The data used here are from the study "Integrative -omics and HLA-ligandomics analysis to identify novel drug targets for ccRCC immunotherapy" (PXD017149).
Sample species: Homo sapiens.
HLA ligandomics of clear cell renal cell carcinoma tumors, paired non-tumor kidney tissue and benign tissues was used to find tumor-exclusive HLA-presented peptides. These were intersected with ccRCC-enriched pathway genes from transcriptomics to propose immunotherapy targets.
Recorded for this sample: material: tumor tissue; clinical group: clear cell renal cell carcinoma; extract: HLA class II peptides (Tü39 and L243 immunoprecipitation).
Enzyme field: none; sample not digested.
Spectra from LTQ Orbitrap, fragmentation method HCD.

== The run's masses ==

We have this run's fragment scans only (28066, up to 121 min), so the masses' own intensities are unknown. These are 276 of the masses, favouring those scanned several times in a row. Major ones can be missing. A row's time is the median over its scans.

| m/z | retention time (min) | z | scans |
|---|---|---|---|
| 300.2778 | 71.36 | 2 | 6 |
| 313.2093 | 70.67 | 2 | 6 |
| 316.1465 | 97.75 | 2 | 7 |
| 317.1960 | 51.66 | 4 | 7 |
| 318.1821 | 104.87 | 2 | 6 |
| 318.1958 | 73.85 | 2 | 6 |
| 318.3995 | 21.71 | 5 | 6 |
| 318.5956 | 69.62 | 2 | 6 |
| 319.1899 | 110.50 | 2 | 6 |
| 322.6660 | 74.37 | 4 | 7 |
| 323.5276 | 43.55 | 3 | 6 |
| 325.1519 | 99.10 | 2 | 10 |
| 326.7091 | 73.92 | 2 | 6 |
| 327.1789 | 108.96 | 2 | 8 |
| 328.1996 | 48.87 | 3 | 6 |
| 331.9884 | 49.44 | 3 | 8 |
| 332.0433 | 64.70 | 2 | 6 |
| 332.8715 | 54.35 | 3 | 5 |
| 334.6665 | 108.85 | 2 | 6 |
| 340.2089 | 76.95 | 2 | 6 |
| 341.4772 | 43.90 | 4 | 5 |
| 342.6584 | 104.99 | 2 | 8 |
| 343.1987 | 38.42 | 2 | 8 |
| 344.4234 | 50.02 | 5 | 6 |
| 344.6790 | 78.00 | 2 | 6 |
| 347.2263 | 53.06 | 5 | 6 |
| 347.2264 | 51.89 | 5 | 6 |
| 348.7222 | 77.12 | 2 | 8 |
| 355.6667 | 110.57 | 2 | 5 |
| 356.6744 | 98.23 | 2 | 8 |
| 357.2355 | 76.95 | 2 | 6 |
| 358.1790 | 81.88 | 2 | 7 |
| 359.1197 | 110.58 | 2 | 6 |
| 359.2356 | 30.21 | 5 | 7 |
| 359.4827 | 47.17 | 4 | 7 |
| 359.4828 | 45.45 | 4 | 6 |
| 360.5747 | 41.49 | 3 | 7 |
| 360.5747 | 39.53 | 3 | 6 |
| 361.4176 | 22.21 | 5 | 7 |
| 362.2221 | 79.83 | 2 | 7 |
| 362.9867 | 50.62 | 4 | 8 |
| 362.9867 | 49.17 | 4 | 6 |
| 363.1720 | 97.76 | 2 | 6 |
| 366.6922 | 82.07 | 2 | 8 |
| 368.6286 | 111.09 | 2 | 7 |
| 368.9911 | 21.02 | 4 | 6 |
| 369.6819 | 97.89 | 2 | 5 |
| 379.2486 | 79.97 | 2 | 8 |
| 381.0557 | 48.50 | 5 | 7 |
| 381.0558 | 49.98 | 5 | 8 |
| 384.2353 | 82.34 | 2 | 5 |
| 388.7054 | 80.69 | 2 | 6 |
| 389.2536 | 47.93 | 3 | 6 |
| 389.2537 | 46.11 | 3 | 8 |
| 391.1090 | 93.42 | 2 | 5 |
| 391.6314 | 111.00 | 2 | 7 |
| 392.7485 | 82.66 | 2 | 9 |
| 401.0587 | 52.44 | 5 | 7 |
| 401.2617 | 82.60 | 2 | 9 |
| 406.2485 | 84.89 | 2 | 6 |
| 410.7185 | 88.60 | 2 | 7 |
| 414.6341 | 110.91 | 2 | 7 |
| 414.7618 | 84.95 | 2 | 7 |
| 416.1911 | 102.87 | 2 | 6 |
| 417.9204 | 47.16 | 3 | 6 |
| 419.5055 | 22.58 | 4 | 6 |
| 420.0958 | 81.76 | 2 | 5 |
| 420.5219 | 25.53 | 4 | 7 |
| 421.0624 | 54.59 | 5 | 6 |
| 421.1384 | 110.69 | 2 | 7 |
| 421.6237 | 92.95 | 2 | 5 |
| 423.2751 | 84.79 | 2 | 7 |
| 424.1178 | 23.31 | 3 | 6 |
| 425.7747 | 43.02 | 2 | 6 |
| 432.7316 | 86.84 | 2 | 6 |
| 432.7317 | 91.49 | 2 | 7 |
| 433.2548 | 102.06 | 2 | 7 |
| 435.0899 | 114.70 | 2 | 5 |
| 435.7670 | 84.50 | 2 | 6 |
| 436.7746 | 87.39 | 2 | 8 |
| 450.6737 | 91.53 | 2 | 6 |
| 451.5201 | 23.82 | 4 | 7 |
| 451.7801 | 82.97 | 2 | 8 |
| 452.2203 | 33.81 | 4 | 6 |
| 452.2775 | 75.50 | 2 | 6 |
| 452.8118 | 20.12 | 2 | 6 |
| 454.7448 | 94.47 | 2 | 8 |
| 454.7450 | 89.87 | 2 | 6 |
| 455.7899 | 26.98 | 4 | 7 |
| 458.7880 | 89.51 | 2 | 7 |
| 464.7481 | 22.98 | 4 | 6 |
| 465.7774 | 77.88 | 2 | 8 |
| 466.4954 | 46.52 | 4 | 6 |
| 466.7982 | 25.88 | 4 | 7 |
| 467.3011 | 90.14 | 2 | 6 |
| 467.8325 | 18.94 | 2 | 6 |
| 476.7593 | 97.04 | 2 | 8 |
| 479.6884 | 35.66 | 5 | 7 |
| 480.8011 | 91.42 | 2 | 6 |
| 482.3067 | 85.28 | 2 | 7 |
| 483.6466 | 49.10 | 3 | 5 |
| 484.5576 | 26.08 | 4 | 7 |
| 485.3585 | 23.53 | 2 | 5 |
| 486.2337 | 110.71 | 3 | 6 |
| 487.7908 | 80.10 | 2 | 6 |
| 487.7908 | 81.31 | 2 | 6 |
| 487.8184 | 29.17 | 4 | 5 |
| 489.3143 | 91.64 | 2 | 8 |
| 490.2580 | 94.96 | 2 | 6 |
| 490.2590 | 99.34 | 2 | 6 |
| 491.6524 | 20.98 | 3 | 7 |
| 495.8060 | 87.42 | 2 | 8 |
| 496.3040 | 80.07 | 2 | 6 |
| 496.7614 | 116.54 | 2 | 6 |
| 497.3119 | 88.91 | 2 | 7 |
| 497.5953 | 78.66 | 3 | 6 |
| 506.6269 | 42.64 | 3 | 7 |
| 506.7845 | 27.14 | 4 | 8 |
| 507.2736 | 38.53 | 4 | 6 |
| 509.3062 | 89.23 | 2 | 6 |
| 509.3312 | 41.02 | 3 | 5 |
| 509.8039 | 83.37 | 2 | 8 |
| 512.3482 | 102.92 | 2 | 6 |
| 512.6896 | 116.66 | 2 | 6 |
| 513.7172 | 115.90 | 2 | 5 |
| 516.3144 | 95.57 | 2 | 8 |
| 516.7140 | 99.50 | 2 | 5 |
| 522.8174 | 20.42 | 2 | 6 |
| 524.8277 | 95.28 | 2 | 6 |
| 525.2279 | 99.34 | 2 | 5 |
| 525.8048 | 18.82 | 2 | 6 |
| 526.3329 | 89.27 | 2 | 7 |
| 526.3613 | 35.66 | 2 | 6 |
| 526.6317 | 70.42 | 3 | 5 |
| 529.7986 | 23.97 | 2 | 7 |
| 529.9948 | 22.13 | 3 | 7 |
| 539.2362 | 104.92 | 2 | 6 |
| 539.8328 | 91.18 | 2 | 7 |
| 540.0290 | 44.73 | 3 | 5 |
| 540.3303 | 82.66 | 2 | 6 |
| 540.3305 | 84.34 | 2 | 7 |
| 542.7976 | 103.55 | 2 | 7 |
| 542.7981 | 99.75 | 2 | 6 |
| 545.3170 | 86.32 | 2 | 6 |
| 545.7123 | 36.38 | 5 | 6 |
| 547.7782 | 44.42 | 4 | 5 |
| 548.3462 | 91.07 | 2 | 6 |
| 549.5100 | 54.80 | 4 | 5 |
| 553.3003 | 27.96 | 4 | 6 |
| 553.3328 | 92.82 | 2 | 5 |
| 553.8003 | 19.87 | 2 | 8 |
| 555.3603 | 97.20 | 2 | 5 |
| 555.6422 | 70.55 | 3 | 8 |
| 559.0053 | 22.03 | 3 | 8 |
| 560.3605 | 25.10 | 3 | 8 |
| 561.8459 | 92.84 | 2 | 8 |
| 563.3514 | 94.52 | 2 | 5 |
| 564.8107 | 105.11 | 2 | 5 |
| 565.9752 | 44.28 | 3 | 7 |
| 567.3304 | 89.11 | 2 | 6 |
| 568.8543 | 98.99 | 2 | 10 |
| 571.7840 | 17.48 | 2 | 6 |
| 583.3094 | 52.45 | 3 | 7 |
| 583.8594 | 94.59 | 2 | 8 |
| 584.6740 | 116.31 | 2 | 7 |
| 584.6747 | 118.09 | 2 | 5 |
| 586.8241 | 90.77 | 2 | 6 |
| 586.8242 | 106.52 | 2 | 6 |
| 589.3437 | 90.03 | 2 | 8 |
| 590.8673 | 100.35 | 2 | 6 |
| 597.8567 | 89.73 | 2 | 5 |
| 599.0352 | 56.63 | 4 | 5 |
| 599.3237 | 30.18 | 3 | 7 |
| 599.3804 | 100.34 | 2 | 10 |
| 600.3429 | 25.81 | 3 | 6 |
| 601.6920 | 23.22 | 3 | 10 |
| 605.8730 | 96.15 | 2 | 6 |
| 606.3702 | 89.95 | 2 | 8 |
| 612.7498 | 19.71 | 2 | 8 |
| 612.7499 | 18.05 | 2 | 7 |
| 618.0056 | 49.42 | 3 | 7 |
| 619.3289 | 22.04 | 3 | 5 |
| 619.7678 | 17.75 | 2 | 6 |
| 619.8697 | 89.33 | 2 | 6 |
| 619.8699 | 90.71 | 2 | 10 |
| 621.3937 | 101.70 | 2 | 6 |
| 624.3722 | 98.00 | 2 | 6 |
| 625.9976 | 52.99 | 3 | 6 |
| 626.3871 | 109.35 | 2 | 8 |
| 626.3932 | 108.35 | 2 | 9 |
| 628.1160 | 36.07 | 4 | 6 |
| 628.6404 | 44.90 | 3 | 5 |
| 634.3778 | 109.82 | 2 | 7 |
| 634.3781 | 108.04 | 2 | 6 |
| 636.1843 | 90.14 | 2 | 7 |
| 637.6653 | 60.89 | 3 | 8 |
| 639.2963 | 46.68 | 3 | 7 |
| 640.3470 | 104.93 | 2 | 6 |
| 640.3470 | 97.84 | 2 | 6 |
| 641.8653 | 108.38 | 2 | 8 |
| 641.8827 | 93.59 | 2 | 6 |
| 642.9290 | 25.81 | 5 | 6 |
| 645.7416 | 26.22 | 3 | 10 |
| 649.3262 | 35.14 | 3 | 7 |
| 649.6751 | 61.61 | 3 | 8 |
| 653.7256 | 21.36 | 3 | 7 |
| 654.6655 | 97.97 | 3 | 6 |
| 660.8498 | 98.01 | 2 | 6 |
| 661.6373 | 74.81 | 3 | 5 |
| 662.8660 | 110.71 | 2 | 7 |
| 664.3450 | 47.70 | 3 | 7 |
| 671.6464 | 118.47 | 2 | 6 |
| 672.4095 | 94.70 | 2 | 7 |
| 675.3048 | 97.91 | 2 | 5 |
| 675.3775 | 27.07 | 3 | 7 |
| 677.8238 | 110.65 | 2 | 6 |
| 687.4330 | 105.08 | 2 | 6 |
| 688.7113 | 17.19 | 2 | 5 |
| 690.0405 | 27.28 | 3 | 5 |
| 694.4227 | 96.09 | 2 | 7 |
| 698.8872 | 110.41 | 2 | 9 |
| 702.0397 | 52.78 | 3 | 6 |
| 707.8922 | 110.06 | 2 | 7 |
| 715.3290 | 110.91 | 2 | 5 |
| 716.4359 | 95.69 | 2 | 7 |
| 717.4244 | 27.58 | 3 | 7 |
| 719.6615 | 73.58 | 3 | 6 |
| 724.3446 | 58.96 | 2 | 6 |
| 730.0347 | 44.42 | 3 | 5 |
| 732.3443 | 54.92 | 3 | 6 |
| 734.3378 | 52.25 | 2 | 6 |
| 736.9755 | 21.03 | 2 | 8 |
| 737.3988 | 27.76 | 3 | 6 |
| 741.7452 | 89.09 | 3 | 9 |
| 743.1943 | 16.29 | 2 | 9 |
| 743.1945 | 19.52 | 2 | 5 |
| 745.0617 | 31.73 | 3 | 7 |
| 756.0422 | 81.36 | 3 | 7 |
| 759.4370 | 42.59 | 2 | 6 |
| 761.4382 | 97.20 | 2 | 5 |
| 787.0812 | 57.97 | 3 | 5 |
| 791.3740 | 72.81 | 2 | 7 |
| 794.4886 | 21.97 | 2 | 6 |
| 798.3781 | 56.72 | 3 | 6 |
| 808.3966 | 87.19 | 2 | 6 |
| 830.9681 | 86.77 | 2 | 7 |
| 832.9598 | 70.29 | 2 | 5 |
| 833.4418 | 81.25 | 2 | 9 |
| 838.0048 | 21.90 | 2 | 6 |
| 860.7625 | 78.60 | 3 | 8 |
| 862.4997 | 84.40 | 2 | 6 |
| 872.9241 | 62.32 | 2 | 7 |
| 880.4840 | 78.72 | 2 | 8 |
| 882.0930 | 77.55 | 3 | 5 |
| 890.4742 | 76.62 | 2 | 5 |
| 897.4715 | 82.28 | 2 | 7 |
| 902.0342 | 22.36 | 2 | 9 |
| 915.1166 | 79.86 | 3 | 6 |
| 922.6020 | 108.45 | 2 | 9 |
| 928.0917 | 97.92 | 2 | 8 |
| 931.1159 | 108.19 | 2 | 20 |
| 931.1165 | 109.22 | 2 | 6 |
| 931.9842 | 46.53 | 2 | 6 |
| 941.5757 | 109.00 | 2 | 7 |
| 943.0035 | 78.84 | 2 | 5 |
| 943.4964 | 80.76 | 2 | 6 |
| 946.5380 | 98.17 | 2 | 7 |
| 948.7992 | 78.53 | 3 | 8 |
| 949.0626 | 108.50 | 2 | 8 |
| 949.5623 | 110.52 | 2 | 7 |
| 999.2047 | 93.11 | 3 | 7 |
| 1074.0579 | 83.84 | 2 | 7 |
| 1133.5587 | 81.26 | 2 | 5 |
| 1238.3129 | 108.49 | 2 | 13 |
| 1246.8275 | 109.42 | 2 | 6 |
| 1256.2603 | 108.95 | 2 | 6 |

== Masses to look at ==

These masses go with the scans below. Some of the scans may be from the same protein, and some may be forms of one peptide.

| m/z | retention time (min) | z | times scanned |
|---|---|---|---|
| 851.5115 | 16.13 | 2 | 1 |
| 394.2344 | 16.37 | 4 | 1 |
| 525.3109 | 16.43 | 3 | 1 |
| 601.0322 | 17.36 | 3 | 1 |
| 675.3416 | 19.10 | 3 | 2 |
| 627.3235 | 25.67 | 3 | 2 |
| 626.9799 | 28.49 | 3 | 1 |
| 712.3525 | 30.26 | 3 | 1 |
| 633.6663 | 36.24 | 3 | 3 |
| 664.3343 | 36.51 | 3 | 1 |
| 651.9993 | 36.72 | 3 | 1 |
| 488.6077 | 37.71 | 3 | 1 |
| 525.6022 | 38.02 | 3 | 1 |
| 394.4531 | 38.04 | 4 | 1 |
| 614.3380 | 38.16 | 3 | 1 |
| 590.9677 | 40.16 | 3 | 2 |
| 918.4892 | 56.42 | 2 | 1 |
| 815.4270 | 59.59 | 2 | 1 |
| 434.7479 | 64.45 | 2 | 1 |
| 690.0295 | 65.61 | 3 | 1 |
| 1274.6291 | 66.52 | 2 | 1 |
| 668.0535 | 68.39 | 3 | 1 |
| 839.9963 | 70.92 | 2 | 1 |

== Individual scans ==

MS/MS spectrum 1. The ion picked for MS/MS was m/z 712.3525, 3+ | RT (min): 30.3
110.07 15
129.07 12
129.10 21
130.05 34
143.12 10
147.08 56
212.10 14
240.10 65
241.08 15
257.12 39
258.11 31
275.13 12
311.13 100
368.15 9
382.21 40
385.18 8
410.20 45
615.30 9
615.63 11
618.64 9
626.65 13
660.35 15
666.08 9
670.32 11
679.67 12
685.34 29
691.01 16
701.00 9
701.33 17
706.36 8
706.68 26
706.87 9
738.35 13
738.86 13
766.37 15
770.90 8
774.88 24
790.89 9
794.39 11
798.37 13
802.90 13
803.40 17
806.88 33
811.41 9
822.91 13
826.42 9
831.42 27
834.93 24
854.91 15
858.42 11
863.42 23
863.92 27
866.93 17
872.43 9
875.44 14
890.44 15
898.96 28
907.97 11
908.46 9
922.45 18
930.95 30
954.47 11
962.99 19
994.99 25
ID: [Gln->pyro-Glu]-QQAVLHM[Oxidation]EQRKQQQQQQ - 99%
Explained peaks:
mz,ion
110.07,immonium H
129.07,y1-H2O
130.05,y1-NH3
147.08,y1
212.10,a2
240.10,b2
257.12,y2-H2O
258.11,y2-NH3
275.13,y2
311.13,b3
382.21,a4
385.18,y3-H2O
410.20,b4
660.35,b6
691.01,precursor-CH4SO+++
706.36,y11-CH4SO++
706.68,precursor-NH3+++
738.35,y11++
774.88,y12-CH4SO++
794.39,b13-NH3++
798.37,y12-NH3++
802.90,b13++
803.40,b13++ 13C
806.88,y12++
831.42,y13-CH4SO++
854.91,y13-NH3++
858.42,b14-NH3++
863.42,y13++
863.92,y13++ 13C
866.93,b14++
922.45,b15-NH3++
930.95,b15++
994.99,b16++

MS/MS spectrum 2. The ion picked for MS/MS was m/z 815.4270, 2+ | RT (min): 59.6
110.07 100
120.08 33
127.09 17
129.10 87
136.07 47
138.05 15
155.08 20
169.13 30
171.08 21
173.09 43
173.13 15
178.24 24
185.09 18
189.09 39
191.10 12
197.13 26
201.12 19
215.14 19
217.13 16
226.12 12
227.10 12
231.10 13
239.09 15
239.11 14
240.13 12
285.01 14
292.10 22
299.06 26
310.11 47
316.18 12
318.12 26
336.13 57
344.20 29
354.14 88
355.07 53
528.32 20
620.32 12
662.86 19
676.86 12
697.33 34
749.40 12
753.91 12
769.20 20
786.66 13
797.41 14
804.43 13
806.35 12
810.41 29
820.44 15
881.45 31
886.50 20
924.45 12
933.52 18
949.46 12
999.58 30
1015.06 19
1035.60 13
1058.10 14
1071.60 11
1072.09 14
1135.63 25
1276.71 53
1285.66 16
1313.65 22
ID: DTHPFVIAKTELSTA - 99%
Explained peaks:
mz,ion
110.07,immonium H
120.08,immonium F
173.09,y2-H2O
189.09,a2
191.10,y2
336.13,b3-H2O
344.20,PFV internal
354.14,b3
528.32,PFVIA internal
620.32,b11++
676.86,b12++
697.33,b6
749.40,y7
810.41,b7
820.44,y8
881.45,b8
933.52,y9
1276.71,y12

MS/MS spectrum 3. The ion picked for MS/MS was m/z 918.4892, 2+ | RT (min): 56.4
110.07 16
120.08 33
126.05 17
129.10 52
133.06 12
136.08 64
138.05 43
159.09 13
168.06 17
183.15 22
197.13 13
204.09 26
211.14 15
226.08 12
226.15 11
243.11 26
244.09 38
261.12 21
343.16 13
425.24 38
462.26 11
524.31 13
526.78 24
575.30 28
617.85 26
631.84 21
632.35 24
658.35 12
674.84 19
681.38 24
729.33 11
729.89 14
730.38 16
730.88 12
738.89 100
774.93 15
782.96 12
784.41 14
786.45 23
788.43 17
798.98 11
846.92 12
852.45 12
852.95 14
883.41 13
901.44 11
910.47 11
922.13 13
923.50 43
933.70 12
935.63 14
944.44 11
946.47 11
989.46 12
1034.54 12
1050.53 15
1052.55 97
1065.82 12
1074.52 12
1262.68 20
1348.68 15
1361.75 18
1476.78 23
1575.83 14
ID: KPVNTFVHEPLVDVQN - 99%
Explained peaks:
mz,ion
110.07,immonium H
120.08,immonium F
183.15,PL-CO internal
197.13,PV internal
211.14,PL internal
226.15,b2
243.11,y2-H2O
244.09,y2-NH3
261.12,y2
343.16,y3-NH3
425.24,PLVD internal
462.26,b8++
524.31,PLVDV internal
526.78,b9++
575.30,b10++
631.84,b11++
632.35,b11++ 13C
658.35,PVNTFV internal
681.38,b12++
729.89,b13-H2O++
730.38,b13-NH3++
738.89,b13++
784.41,y7
786.45,b7
788.43,b14++
852.45,b15++
923.50,b8
1034.54,b9-H2O
1050.53,y9
1052.55,b9
1262.68,b11
1361.75,b12
1476.78,b13
1575.83,b14

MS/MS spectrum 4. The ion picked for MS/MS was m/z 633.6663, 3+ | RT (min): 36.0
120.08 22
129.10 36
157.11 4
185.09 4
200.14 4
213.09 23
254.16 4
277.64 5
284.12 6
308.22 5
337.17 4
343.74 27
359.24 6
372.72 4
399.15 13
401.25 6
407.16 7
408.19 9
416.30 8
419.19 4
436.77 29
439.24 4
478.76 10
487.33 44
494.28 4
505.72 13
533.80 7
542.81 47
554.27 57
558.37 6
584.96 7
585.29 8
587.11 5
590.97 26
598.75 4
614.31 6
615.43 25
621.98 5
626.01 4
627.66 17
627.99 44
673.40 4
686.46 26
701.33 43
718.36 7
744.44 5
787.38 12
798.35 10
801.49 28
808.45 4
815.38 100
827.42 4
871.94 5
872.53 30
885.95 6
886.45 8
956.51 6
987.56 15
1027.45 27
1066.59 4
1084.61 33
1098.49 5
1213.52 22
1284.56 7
ID: RPANDFNPDADAKALRK - 99%
Explained peaks:
mz,ion
120.08,immonium F
129.10,y1-H2O
185.09,PD-CO internal
200.14,y3-NH3++
213.09,PD internal
254.16,b2
277.64,b5++
284.12,PDA internal
308.22,y5++
343.74,y6++
399.15,PDAD internal
401.25,y7++
408.19,b7++
416.30,y3
436.77,y8++
439.24,b4
487.33,y4
494.28,y9++
505.72,b9-NH3++
533.80,y10-H2O++
542.81,y10++
554.27,b5
598.75,b11-NH3++
615.43,y5
627.66,precursor-H2O+++
627.99,precursor-NH3+++
686.46,y6
701.33,b6
787.38,a7
798.35,b7-NH3
801.49,y7
815.38,b7
871.94,y16++
872.53,y8
987.56,y9
1027.45,b9
1066.59,y10-H2O
1084.61,y10
1098.49,b10
1213.52,b11
1284.56,b12

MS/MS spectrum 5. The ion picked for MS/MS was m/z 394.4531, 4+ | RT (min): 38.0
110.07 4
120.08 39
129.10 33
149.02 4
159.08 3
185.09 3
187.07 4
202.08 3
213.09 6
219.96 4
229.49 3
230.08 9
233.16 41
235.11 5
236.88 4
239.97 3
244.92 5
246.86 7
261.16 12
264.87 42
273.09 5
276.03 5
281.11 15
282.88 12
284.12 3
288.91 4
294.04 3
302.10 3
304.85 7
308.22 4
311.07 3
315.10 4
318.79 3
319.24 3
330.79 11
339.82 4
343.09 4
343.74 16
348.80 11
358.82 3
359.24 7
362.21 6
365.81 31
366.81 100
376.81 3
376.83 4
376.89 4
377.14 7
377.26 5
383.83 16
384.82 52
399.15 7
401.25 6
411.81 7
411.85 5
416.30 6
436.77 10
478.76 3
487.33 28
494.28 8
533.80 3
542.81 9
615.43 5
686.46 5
Relative to scan 4, the neutral mass is about 324.19 Da lighter. The peaks in common include that scan's y5, y5++, y6, y6++, y7++, y8++, y9++ and y10++. Shifted by that mass: scan 4's b5 to 230.08 (b2 here), b6 to 377.14 (b3 here).
ID: NDFNPDADAKALRK - 99%
Explained peaks:
mz,ion
120.08,immonium F
129.10,y1-H2O
202.08,a2
229.49,y6+++
230.08,b2
284.12,PDA internal
302.10,DAD internal
308.22,y5++
343.74,y6++
362.21,y10+++
377.14,b3
399.15,PDAD internal
401.25,y7++
416.30,y3
436.77,y8++
487.33,y4
494.28,y9++
533.80,y10-H2O++
542.81,y10++
615.43,y5
686.46,y6

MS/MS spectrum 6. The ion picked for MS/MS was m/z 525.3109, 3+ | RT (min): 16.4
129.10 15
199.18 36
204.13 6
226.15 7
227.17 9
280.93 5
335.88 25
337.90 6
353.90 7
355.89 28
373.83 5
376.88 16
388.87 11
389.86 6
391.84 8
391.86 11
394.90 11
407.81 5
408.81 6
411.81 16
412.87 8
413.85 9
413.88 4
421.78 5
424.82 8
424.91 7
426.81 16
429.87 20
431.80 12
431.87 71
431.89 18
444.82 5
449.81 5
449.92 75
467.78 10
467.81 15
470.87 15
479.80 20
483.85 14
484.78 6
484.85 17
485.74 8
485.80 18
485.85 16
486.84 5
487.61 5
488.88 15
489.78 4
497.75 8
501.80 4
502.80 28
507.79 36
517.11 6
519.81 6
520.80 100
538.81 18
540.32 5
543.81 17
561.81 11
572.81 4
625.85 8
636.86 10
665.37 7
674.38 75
ID: LLPKKTESHHKAKG - 90%
Explained peaks:
mz,ion
199.18,a2
204.13,y2
227.17,b2
449.92,y12+++
487.61,y13+++
497.75,y9++
540.32,y5
561.81,y10++
625.85,y11++
665.37,y12-H2O++
674.38,y12++

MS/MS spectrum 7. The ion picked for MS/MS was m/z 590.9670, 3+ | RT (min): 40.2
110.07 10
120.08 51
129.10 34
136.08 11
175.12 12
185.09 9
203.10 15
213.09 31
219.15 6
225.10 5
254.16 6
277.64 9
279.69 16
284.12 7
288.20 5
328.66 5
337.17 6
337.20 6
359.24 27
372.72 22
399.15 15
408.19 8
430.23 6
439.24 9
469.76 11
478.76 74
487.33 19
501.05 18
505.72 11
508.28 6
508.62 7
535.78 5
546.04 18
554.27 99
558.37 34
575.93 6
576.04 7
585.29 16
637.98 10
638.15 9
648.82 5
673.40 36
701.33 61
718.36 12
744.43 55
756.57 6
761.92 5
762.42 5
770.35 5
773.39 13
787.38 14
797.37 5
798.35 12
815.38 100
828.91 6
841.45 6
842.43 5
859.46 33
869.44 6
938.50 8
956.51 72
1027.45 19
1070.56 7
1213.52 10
Compared with scan 4, the neutral mass is about 128.10 Da lighter. Shared peaks include scan 4's b4, b5, b5++, b6, b7, b7++, b9 and b11. Moved by the same mass, divided by the ion's charge: that scan's y3 to 288.20 (y2 here), y4 to 359.24 (y3 here), y5 to 487.33 (y4 here), y6 to 558.37 (y5 here), y6++ to 279.69 (y5++ here).
ID: RPANDFNPDADAKALR - 99%
Explained peaks:
mz,ion
120.08,immonium F
175.12,y1
185.09,PD-CO internal
213.09,PD internal
254.16,b2
277.64,b5++
279.69,y5++
284.12,PDA internal
288.20,y2
337.20,y6++
359.24,y3
372.72,y7++
399.15,PDAD internal
408.19,b7++
430.23,y8++
439.24,b4
469.76,y9-H2O++
478.76,y9++
487.33,y4
505.72,b9-NH3++
535.78,y10++
554.27,b5
558.37,y5
585.29,precursor-NH3+++
673.40,y6
701.33,b6
744.43,y7
787.38,a7
797.37,b7-H2O
798.35,b7-NH3
815.38,b7
841.45,y8-H2O
842.43,y8-NH3
859.46,y8
938.50,y9-H2O
956.51,y9
1027.45,b9
1070.56,y10
1213.52,b11

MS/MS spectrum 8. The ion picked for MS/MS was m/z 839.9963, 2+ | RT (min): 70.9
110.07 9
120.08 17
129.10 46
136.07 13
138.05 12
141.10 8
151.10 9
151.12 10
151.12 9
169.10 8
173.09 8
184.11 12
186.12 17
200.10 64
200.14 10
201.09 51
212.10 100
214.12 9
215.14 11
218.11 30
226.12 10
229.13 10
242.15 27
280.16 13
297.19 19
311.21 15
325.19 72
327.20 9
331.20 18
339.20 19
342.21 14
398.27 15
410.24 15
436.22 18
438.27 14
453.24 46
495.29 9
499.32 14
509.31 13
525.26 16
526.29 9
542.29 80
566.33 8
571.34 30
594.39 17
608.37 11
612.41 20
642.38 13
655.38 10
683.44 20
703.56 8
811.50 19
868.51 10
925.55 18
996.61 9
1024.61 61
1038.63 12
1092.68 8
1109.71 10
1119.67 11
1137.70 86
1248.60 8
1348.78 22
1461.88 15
ID: LGKVTIAQGGVLPNIQA - 99%
Explained peaks:
mz,ion
200.10,y2-H2O
201.09,y2-NH3
214.12,GGV internal
218.11,y2
325.19,LPN internal
327.20,GGVL internal
331.20,y3
398.27,b4
438.27,LPNI internal
453.24,PNIQ internal
499.32,b5
525.26,y5-NH3
542.29,y5
594.39,b6-H2O
612.41,b6
655.38,y6
683.44,b7
811.50,b8
925.55,b10
996.61,a11
1024.61,b11
1109.71,a12
1119.67,b12-H2O
1137.70,b12
1348.78,b14
1461.88,b15

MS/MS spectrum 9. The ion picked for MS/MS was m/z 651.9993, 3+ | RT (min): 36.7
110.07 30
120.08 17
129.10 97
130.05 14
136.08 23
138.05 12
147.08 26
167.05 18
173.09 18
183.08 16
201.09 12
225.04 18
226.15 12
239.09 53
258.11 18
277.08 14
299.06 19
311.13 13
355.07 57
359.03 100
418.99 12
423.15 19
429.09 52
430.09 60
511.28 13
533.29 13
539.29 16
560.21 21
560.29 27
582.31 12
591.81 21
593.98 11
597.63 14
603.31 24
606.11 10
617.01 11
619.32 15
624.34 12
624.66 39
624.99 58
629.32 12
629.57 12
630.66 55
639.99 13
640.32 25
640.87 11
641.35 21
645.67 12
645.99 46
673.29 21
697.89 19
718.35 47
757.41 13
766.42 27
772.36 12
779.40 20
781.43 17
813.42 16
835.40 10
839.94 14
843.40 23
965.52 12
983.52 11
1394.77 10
ID: EAQKRELQQAVLHM[Oxidation]EQ - 99%
Explained peaks:
mz,ion
110.07,immonium H
130.05,y1-NH3
147.08,y1
173.09,a2
183.08,b2-H2O
201.09,b2
258.11,y2-H2O
311.13,b3-H2O
423.15,y3
560.21,y4
591.81,b10++
630.66,precursor-CH4SO+++
641.35,b11++
645.99,precursor-H2O+++
673.29,y5
697.89,b12++
757.41,b13-H2O++
766.42,b13++
772.36,y6
779.40,y7-CH4SO
781.43,y13-CH4SO++
813.42,y13++
839.94,b14++
843.40,y7
965.52,b8-H2O
983.52,b8
1394.77,b12

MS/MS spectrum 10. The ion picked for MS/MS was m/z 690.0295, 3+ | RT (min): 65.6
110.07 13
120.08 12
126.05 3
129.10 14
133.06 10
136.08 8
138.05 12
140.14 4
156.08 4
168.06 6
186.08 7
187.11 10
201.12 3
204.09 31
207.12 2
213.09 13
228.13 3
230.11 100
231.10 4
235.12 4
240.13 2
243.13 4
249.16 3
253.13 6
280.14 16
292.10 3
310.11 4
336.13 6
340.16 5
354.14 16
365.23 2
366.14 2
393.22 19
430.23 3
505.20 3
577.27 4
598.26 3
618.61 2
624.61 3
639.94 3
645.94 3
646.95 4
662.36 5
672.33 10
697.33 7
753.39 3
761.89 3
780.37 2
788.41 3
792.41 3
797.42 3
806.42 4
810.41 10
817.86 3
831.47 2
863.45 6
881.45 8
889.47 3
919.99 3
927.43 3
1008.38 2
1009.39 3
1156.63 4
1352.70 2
Relative to scan 2, the neutral mass is about 438.23 Da heavier. Recurring here: scan 2's b3, b6, b7 and b8.
ID: DTHPFVIAKTELSTAVQPN - 99%
Explained peaks:
mz,ion
110.07,immonium H
120.08,immonium F
133.06,y1
201.12,LS internal
207.12,HP-CO internal
213.09,y2-NH3
228.13,VQ internal
230.11,y2
231.10,TE internal
235.12,HP internal
243.13,EL internal
336.13,b3-H2O
340.16,b6-H2O++
354.14,b3
430.23,AKTE internal
598.26,b5
697.33,b6
761.89,b14-H2O++
797.42,b15-H2O++
806.42,b15++
810.41,b7
881.45,b8
919.99,b17++
1352.70,b12

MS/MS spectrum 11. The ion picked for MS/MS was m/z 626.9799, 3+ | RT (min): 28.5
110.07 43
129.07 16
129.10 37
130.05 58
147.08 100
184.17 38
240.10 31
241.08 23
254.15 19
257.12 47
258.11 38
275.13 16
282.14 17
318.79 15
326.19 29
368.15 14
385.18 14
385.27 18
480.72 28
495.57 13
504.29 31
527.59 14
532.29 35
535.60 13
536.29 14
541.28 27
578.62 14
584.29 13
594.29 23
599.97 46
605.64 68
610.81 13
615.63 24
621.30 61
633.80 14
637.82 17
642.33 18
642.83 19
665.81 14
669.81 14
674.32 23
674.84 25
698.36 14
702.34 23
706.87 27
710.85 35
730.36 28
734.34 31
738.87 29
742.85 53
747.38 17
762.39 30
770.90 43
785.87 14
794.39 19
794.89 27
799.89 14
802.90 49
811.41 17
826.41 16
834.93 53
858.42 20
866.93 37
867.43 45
Compared with scan 1, the neutral mass is about 256.12 Da lighter. Recurring here: scan 1's y1 and y2. Moved by the same mass, divided by the ion's charge: scan 1's b13++ to 674.84 (b11++ here), b14++ to 738.87 (b12++ here), b15++ to 802.90 (b13++ here), b16++ to 866.93 (b14++ here).
ID: [Gln->pyro-Glu]-QAVLHM[Oxidation]EQRKQQQQQ - 99%
Explained peaks:
mz,ion
110.07,immonium H
129.07,y1-H2O
130.05,y1-NH3
147.08,y1
254.15,a3
257.12,y2-H2O
258.11,y2-NH3
275.13,y2
282.14,b3
385.18,y3-H2O
504.29,a5
532.29,b5
536.29,y8++
605.64,precursor-CH4SO+++
610.81,b10++
621.30,precursor-NH3+++
642.33,y10-CH4SO++
642.83,y10-CH4SO++ 13C
665.81,y10-NH3++
674.32,y10++
674.84,b11++
710.85,y11-CH4SO++
730.36,b12-NH3++
734.34,y11-NH3++
738.87,b12++
742.85,y11++
794.39,b13-NH3++
794.89,b13-NH3++ 13C
802.90,b13++
858.42,b14-NH3++
866.93,b14++
867.43,b14++ 13C

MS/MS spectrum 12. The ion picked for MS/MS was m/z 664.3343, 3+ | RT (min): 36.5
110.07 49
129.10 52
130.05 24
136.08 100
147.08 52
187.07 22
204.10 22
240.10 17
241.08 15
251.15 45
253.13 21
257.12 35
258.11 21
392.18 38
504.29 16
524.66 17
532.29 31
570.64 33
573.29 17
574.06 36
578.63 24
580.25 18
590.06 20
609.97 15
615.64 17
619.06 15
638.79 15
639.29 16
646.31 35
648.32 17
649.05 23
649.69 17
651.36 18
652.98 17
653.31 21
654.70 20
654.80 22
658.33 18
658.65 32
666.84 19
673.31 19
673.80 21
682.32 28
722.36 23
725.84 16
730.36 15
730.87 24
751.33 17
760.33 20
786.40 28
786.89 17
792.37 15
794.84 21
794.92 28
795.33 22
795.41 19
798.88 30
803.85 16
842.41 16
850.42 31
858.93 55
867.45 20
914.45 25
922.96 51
Compared with scan 11, the neutral mass is about 112.06 Da heavier. Recurring here: scan 11's b5 and y1. Shifted by that mass, divided by the ion's charge: scan 11's b10++ to 666.84 (b11++ here), b11++ to 730.87 (b12++ here), b13++ to 858.93 (b14++ here), b14++ to 922.96 (b15++ here), y10++ to 730.36 (y11++ here).
ID: [Gln->pyro-Glu]-QAVLHMEQRKQQQQQQ - 99%
Explained peaks:
mz,ion
110.07,immonium H
130.05,y1-NH3
147.08,y1
257.12,y2-H2O
258.11,y2-NH3
504.29,a5
532.29,b5
658.33,precursor-H2O+++
658.65,precursor-NH3+++
666.84,b11++
722.36,b12-NH3++
730.36,y11++
730.87,b12++
792.37,b7
798.88,y12++
850.42,b14-NH3++
858.93,b14++
914.45,b15-NH3++
922.96,b15++

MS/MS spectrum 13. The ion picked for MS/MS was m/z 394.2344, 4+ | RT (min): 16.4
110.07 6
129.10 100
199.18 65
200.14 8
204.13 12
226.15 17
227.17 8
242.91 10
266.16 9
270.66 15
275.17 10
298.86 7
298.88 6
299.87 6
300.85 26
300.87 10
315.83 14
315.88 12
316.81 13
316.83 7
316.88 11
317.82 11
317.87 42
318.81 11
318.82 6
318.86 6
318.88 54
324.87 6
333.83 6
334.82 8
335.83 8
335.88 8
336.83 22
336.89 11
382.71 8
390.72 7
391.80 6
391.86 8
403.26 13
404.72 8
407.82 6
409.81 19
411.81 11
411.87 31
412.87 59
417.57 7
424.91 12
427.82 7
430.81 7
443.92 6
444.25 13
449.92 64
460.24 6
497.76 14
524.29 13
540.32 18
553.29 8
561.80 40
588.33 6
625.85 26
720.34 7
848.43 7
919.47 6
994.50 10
Same neutral mass as scan 6, in a different charge state and at about the same time. Recurring here: scan 6's b2, y2, y5, y9++, y10++, y11++ and y12+++.
ID: LLPKKTESHHKAKG - 99%
Explained peaks:
mz,ion
110.07,immonium H
199.18,a2
204.13,y2
227.17,b2
270.66,y5++
275.17,y3
382.71,y7++
403.26,y4
417.57,y11+++
449.92,y12+++
497.76,y9++
540.32,y5
553.29,y10-NH3++
561.80,y10++
625.85,y11++
994.50,y9

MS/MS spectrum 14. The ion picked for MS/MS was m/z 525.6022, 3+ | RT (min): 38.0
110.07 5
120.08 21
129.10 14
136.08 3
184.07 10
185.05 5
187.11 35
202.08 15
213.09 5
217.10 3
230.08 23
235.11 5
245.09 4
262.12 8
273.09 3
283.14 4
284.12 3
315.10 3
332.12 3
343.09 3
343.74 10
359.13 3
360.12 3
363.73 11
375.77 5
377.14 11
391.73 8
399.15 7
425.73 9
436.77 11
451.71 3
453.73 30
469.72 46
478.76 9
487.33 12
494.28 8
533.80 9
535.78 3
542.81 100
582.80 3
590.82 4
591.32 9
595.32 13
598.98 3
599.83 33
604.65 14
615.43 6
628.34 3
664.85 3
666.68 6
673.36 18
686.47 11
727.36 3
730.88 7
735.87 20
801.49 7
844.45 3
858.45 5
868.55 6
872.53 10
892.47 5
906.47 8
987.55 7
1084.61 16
Same neutral mass as scan 5, at another charge and at about the same time. The peaks in common include scan 5's b3, y4, y5, y6, y6++, y8++, y9++ and y10++.
ID: NDFNPDADAKALRK - 99%
Explained peaks:
mz,ion
120.08,immonium F
129.10,y1-H2O
202.08,a2
213.09,PD internal
230.08,b2
262.12,FN internal
284.12,PDA internal
343.74,y6++
359.13,b3-H2O
360.12,b3-NH3
377.14,b3
399.15,PDAD internal
436.77,y8++
487.33,y4
494.28,y9++
533.80,y10-H2O++
542.81,y10++
590.82,y11-H2O++
591.32,y11-NH3++
599.83,y11++
615.43,y5
664.85,y12-NH3++
673.36,y12++
686.47,y6
730.88,y13++
801.49,y7
872.53,y8
987.55,y9
1084.61,y10

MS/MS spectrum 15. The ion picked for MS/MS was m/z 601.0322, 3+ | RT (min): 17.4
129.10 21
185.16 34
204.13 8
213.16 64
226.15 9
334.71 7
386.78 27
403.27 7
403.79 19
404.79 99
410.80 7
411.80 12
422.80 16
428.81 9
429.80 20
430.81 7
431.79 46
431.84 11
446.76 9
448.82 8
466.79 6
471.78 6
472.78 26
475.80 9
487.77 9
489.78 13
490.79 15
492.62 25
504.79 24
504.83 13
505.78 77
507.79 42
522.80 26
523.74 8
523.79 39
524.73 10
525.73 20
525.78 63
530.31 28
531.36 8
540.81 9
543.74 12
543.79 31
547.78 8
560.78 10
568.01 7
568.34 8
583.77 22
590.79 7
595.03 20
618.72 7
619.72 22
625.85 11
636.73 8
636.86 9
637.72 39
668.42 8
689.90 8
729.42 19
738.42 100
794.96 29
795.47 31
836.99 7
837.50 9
ID: VLLPKKTESHHKAKGK - 99%
Explained peaks:
mz,ion
129.10,y1-H2O
185.16,a2
204.13,y2
213.16,b2
334.71,y6++
403.27,y4
446.76,y8++
492.62,y13+++
530.31,y14+++
531.36,y5
568.01,y15+++
568.34,y15+++ 13C
595.03,precursor-H2O+++
625.85,y11++
668.42,y6
689.90,y12++
729.42,y13-H2O++
738.42,y13++
794.96,y14++
795.47,y14++ 13C

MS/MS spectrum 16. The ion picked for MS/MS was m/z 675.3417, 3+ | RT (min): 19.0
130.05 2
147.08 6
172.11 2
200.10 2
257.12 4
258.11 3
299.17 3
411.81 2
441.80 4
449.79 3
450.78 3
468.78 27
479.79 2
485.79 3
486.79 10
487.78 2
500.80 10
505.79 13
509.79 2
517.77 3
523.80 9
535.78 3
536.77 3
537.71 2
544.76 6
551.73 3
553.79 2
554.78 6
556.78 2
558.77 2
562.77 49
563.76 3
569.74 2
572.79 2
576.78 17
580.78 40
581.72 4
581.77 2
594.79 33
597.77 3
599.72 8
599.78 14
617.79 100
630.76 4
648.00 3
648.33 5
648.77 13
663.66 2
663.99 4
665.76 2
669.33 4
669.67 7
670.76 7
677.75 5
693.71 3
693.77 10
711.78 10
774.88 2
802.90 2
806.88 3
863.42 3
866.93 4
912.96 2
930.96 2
Against scan 1, the neutral mass is about 111.03 Da lighter. The peaks in common include that scan's y1, y12++ and y13++. Shifted by that mass: scan 1's b3 to 200.10 (b2 here), b4 to 299.17 (b3 here).
ID: QAVLHM[Oxidation]EQRKQQQQQQ - 90%
Explained peaks:
mz,ion
130.05,y1-NH3
147.08,y1
172.11,a2
200.10,b2
257.12,y2-H2O
258.11,y2-NH3
299.17,b3
669.33,precursor-H2O+++
669.67,precursor-NH3+++
774.88,y12-CH4SO++
802.90,b13-NH3++
806.88,y12++
863.42,y13++
866.93,b14-NH3++
912.96,y14++
930.96,b15-NH3++

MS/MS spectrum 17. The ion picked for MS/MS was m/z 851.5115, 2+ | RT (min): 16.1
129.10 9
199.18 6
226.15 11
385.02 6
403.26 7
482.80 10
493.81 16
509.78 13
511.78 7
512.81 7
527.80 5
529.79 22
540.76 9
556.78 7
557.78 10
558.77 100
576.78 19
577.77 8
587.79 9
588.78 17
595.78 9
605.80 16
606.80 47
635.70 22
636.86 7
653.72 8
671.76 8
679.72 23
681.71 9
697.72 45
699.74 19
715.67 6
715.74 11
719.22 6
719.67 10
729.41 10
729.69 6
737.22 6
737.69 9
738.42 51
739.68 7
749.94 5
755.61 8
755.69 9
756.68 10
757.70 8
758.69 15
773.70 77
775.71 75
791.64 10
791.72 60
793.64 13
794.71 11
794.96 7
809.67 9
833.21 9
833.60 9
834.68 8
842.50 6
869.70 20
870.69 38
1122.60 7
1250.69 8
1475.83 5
Against scan 15, this peptide measures about 99.07 Da lighter. Recurring here: that scan's y4, y13++ and y14++.
ID: LLPKKTESHHKAKGK - 90%
Explained peaks:
mz,ion
129.10,y1-H2O
199.18,a2
403.26,y4
729.41,y13-H2O++
738.42,y13++
749.94,b13++
794.96,y14++
842.50,precursor-H2O++
1122.60,y10
1250.69,y11
1475.83,y13

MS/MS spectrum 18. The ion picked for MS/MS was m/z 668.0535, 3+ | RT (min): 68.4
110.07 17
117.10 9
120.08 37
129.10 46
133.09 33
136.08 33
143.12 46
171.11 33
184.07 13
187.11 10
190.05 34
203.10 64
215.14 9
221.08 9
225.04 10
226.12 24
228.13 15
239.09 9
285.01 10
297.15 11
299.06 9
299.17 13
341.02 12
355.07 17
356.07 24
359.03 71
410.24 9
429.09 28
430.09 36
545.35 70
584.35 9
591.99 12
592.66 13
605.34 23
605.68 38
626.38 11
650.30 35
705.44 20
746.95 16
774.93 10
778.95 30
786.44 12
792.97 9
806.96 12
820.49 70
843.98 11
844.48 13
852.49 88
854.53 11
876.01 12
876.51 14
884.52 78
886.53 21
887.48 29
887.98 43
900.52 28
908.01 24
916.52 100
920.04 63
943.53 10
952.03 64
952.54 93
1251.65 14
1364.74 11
ID: VAQFM[Oxidation]WIIRKRIQLPS - 90%
Explained peaks:
mz,ion
120.08,immonium F
143.12,a2
171.11,b2
203.10,y2
299.17,b3
705.44,y11++
746.95,y12-CH4SO++
778.95,y12++
820.49,y13-CH4SO++
843.98,b13++
844.48,b13++ 13C
852.49,y13++
884.52,y14-CH4SO++
900.52,b14++
908.01,y14-NH3++
916.52,y14++
920.04,y15-CH4SO++
943.53,y15-NH3++
952.03,y15++
952.54,y15++ 13C

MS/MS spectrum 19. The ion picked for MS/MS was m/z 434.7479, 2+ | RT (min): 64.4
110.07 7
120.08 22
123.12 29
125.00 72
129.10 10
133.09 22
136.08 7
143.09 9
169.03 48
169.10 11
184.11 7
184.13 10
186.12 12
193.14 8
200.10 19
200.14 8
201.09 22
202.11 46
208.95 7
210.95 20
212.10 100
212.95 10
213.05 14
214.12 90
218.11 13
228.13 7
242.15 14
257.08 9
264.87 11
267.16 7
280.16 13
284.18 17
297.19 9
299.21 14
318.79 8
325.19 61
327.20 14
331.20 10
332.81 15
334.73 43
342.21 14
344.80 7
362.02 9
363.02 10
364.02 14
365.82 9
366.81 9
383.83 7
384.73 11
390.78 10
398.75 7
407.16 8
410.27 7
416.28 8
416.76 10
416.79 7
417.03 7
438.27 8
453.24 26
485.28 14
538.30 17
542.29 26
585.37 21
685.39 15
Against scan 8, this peptide measures about 810.50 Da lighter. Shared peaks include scan 8's y2, y3 and y5. Moved by the same mass: that scan's b11 to 214.12 (b3 here), b12 to 327.20 (b4 here), b14 to 538.30 (b6 here).
ID: GGVLPNIQA - 80%
Explained peaks:
mz,ion
186.12,a3
200.10,y2-H2O
201.09,y2-NH3
214.12,b3
218.11,y2
299.21,a4
327.20,b4
331.20,y3
538.30,b6
542.29,y5

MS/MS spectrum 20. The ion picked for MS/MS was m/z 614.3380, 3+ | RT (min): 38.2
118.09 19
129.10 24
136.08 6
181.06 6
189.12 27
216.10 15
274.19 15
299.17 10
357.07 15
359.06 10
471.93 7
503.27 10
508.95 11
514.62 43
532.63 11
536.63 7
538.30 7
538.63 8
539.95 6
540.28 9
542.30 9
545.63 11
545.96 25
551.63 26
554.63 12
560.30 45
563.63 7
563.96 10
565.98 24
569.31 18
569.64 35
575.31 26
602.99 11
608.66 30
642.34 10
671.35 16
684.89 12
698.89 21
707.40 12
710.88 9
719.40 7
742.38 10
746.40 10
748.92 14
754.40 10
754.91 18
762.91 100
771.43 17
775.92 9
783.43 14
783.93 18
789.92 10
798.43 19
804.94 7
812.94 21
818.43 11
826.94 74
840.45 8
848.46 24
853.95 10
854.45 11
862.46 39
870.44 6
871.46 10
ID: SQGRLEAQKRELQQAV - 99%
Explained peaks:
mz,ion
118.09,y1
189.12,y2
216.10,b2
299.17,y3-H2O
542.30,b5
569.31,b10-NH3++
608.66,precursor-NH3+++
642.34,b11++
671.35,b6
698.89,b12++
742.38,b7
754.40,b13-NH3++
762.91,b13++
804.94,y14-NH3++
818.43,b14-NH3++
826.94,b14++
853.95,b15-NH3++
854.45,b15-NH3++ 13C
862.46,b15++
870.44,b8

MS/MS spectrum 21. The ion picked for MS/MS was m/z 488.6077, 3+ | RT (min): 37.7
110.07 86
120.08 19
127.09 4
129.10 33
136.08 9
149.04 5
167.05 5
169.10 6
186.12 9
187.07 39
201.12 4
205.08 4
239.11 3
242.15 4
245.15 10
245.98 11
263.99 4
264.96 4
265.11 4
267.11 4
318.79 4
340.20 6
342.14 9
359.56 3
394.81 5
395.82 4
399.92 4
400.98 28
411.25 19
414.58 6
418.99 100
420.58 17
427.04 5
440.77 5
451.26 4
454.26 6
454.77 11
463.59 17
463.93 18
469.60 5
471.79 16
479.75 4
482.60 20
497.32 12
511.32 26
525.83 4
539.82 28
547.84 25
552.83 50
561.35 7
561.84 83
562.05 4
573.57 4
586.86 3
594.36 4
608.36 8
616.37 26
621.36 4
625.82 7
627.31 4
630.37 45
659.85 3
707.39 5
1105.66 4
ID: GPARRSVLALTHEG - 90%
Explained peaks:
mz,ion
110.07,immonium H
127.09,a2
169.10,PA internal
187.07,y2-H2O
205.08,y2
239.11,TH internal
267.11,HE internal
342.14,y3
454.77,b9++
469.60,y13+++
482.60,precursor-H2O+++
511.32,b10++
552.83,b11-H2O++
561.84,b11++
621.36,b12-H2O++
627.31,y6
630.37,b12++
707.39,b7-NH3

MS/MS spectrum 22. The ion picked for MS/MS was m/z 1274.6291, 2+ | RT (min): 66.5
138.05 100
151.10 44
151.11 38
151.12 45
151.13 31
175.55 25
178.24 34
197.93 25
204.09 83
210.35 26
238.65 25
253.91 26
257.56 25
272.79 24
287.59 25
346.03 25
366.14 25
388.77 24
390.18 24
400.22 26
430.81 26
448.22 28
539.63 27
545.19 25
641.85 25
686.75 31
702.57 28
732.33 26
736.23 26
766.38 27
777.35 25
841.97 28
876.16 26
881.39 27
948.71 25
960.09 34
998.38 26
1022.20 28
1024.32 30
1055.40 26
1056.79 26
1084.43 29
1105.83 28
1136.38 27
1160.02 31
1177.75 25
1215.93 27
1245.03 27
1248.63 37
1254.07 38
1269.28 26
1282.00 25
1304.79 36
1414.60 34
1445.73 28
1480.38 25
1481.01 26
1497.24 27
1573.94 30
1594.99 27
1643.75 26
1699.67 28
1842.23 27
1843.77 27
ID: unidentified

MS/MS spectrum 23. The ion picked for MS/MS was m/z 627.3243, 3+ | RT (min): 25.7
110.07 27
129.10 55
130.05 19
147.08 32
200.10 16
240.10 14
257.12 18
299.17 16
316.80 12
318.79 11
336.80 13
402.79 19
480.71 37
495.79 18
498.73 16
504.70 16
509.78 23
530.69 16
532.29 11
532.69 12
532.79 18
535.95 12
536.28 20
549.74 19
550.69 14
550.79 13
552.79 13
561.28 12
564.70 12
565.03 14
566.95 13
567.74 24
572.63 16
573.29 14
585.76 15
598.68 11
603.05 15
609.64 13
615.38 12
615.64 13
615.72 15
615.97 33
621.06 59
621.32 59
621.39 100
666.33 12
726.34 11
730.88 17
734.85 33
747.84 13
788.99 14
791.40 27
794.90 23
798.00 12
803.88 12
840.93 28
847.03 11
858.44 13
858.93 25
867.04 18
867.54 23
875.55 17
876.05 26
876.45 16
Against scan 16, the neutral mass is about 144.05 Da lighter. Shared peaks include that scan's b2, b3 and y1. Moved by the same mass, divided by the ion's charge: that scan's y12++ to 734.85 (y11++ here), y13++ to 791.40 (y12++ here), y14++ to 840.93 (y13++ here).
ID: QAVLHMEQRKQQQQQ - 99%
Explained peaks:
mz,ion
110.07,immonium H
130.05,y1-NH3
147.08,y1
200.10,b2
257.12,y2-H2O
299.17,b3
532.29,b5-NH3
536.28,y8++
621.32,precursor-H2O+++
666.33,y10++
726.34,y11-NH3++
734.85,y11++
791.40,y12++
794.90,b13-NH3++
840.93,y13++
858.44,b14-H2O++
858.93,b14-NH3++
876.45,y14++

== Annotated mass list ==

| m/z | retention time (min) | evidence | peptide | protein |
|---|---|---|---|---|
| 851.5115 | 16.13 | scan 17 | LLPKKTESHHKAKGK | H2AC18 (or a close relative) |
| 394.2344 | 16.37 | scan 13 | LLPKKTESHHKAKG | H2AC18 (or a close relative) |
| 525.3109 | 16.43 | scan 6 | LLPKKTESHHKAKG | H2AC18 (or a close relative) |
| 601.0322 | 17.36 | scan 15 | VLLPKKTESHHKAKGK | H2AC18 (or a close relative) |
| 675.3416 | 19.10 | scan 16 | QAVLHM[Oxidation]EQRKQQQQQQ | NUCB1 |
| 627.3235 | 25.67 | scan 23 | QAVLHMEQRKQQQQQ | NUCB1 |
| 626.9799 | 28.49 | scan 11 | [Gln->pyro-Glu]-QAVLHM[Oxidation]EQRKQQQQQ | NUCB1 |
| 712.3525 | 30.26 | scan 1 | [Gln->pyro-Glu]-QQAVLHM[Oxidation]EQRKQQQQQQ | NUCB1 |
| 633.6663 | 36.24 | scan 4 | RPANDFNPDADAKALRK | ANXA6 |
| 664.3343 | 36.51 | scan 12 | [Gln->pyro-Glu]-QAVLHMEQRKQQQQQQ | NUCB1 |
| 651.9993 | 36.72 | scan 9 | EAQKRELQQAVLHM[Oxidation]EQ | NUCB1 |
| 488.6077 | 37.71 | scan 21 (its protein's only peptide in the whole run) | GPARRSVLALTHEG | PTGFRN (rests on one peptide) |
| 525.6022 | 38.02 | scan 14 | NDFNPDADAKALRK | ANXA6 |
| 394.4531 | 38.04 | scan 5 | NDFNPDADAKALRK | ANXA6 |
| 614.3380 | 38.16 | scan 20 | SQGRLEAQKRELQQAV | NUCB1 |
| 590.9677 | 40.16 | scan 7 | RPANDFNPDADAKALR | ANXA6 |
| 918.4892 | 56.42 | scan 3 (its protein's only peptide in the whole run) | KPVNTFVHEPLVDVQN | RNASE1 (rests on one peptide) |
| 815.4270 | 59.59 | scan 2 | DTHPFVIAKTELSTA | VCAN |
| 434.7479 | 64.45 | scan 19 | GGVLPNIQA (uncertain) | H2AC18 (or a close relative), if the peptide is right |
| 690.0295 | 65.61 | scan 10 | DTHPFVIAKTELSTAVQPN | VCAN |
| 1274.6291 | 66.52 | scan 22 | no label | - |
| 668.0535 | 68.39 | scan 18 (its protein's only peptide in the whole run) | VAQFM[Oxidation]WIIRKRIQLPS | GABARAPL2 (rests on one peptide) |
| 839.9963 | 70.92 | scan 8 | LGKVTIAQGGVLPNIQA | H2AC18 (or a close relative) |

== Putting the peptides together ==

- Scans 1, 9, 11, 12, 16, 20 and 23: 5 peptides of Nucleobindin-1 (NUCB1, Q02818). These scans cover residues 378-406 of its 461 residues.
- Scans 2 and 10: 2 peptides of Versican core protein (VCAN, P13611). These scans cover residues 1450-1468 of its 3396 residues.
- Scans 4, 5, 7 and 14: 3 peptides of Annexin A6 (ANXA6, P08133). These scans cover residues 358-374 of its 673 residues.
- Scans 6, 8, 13, 15 and 17: 4 peptides of Histone H2A type 2-A (H2AC18, Q6FI13). These scans cover residues 98-130 of its 130 residues. Each could also come from a close relative. Scan 19 may belong here too.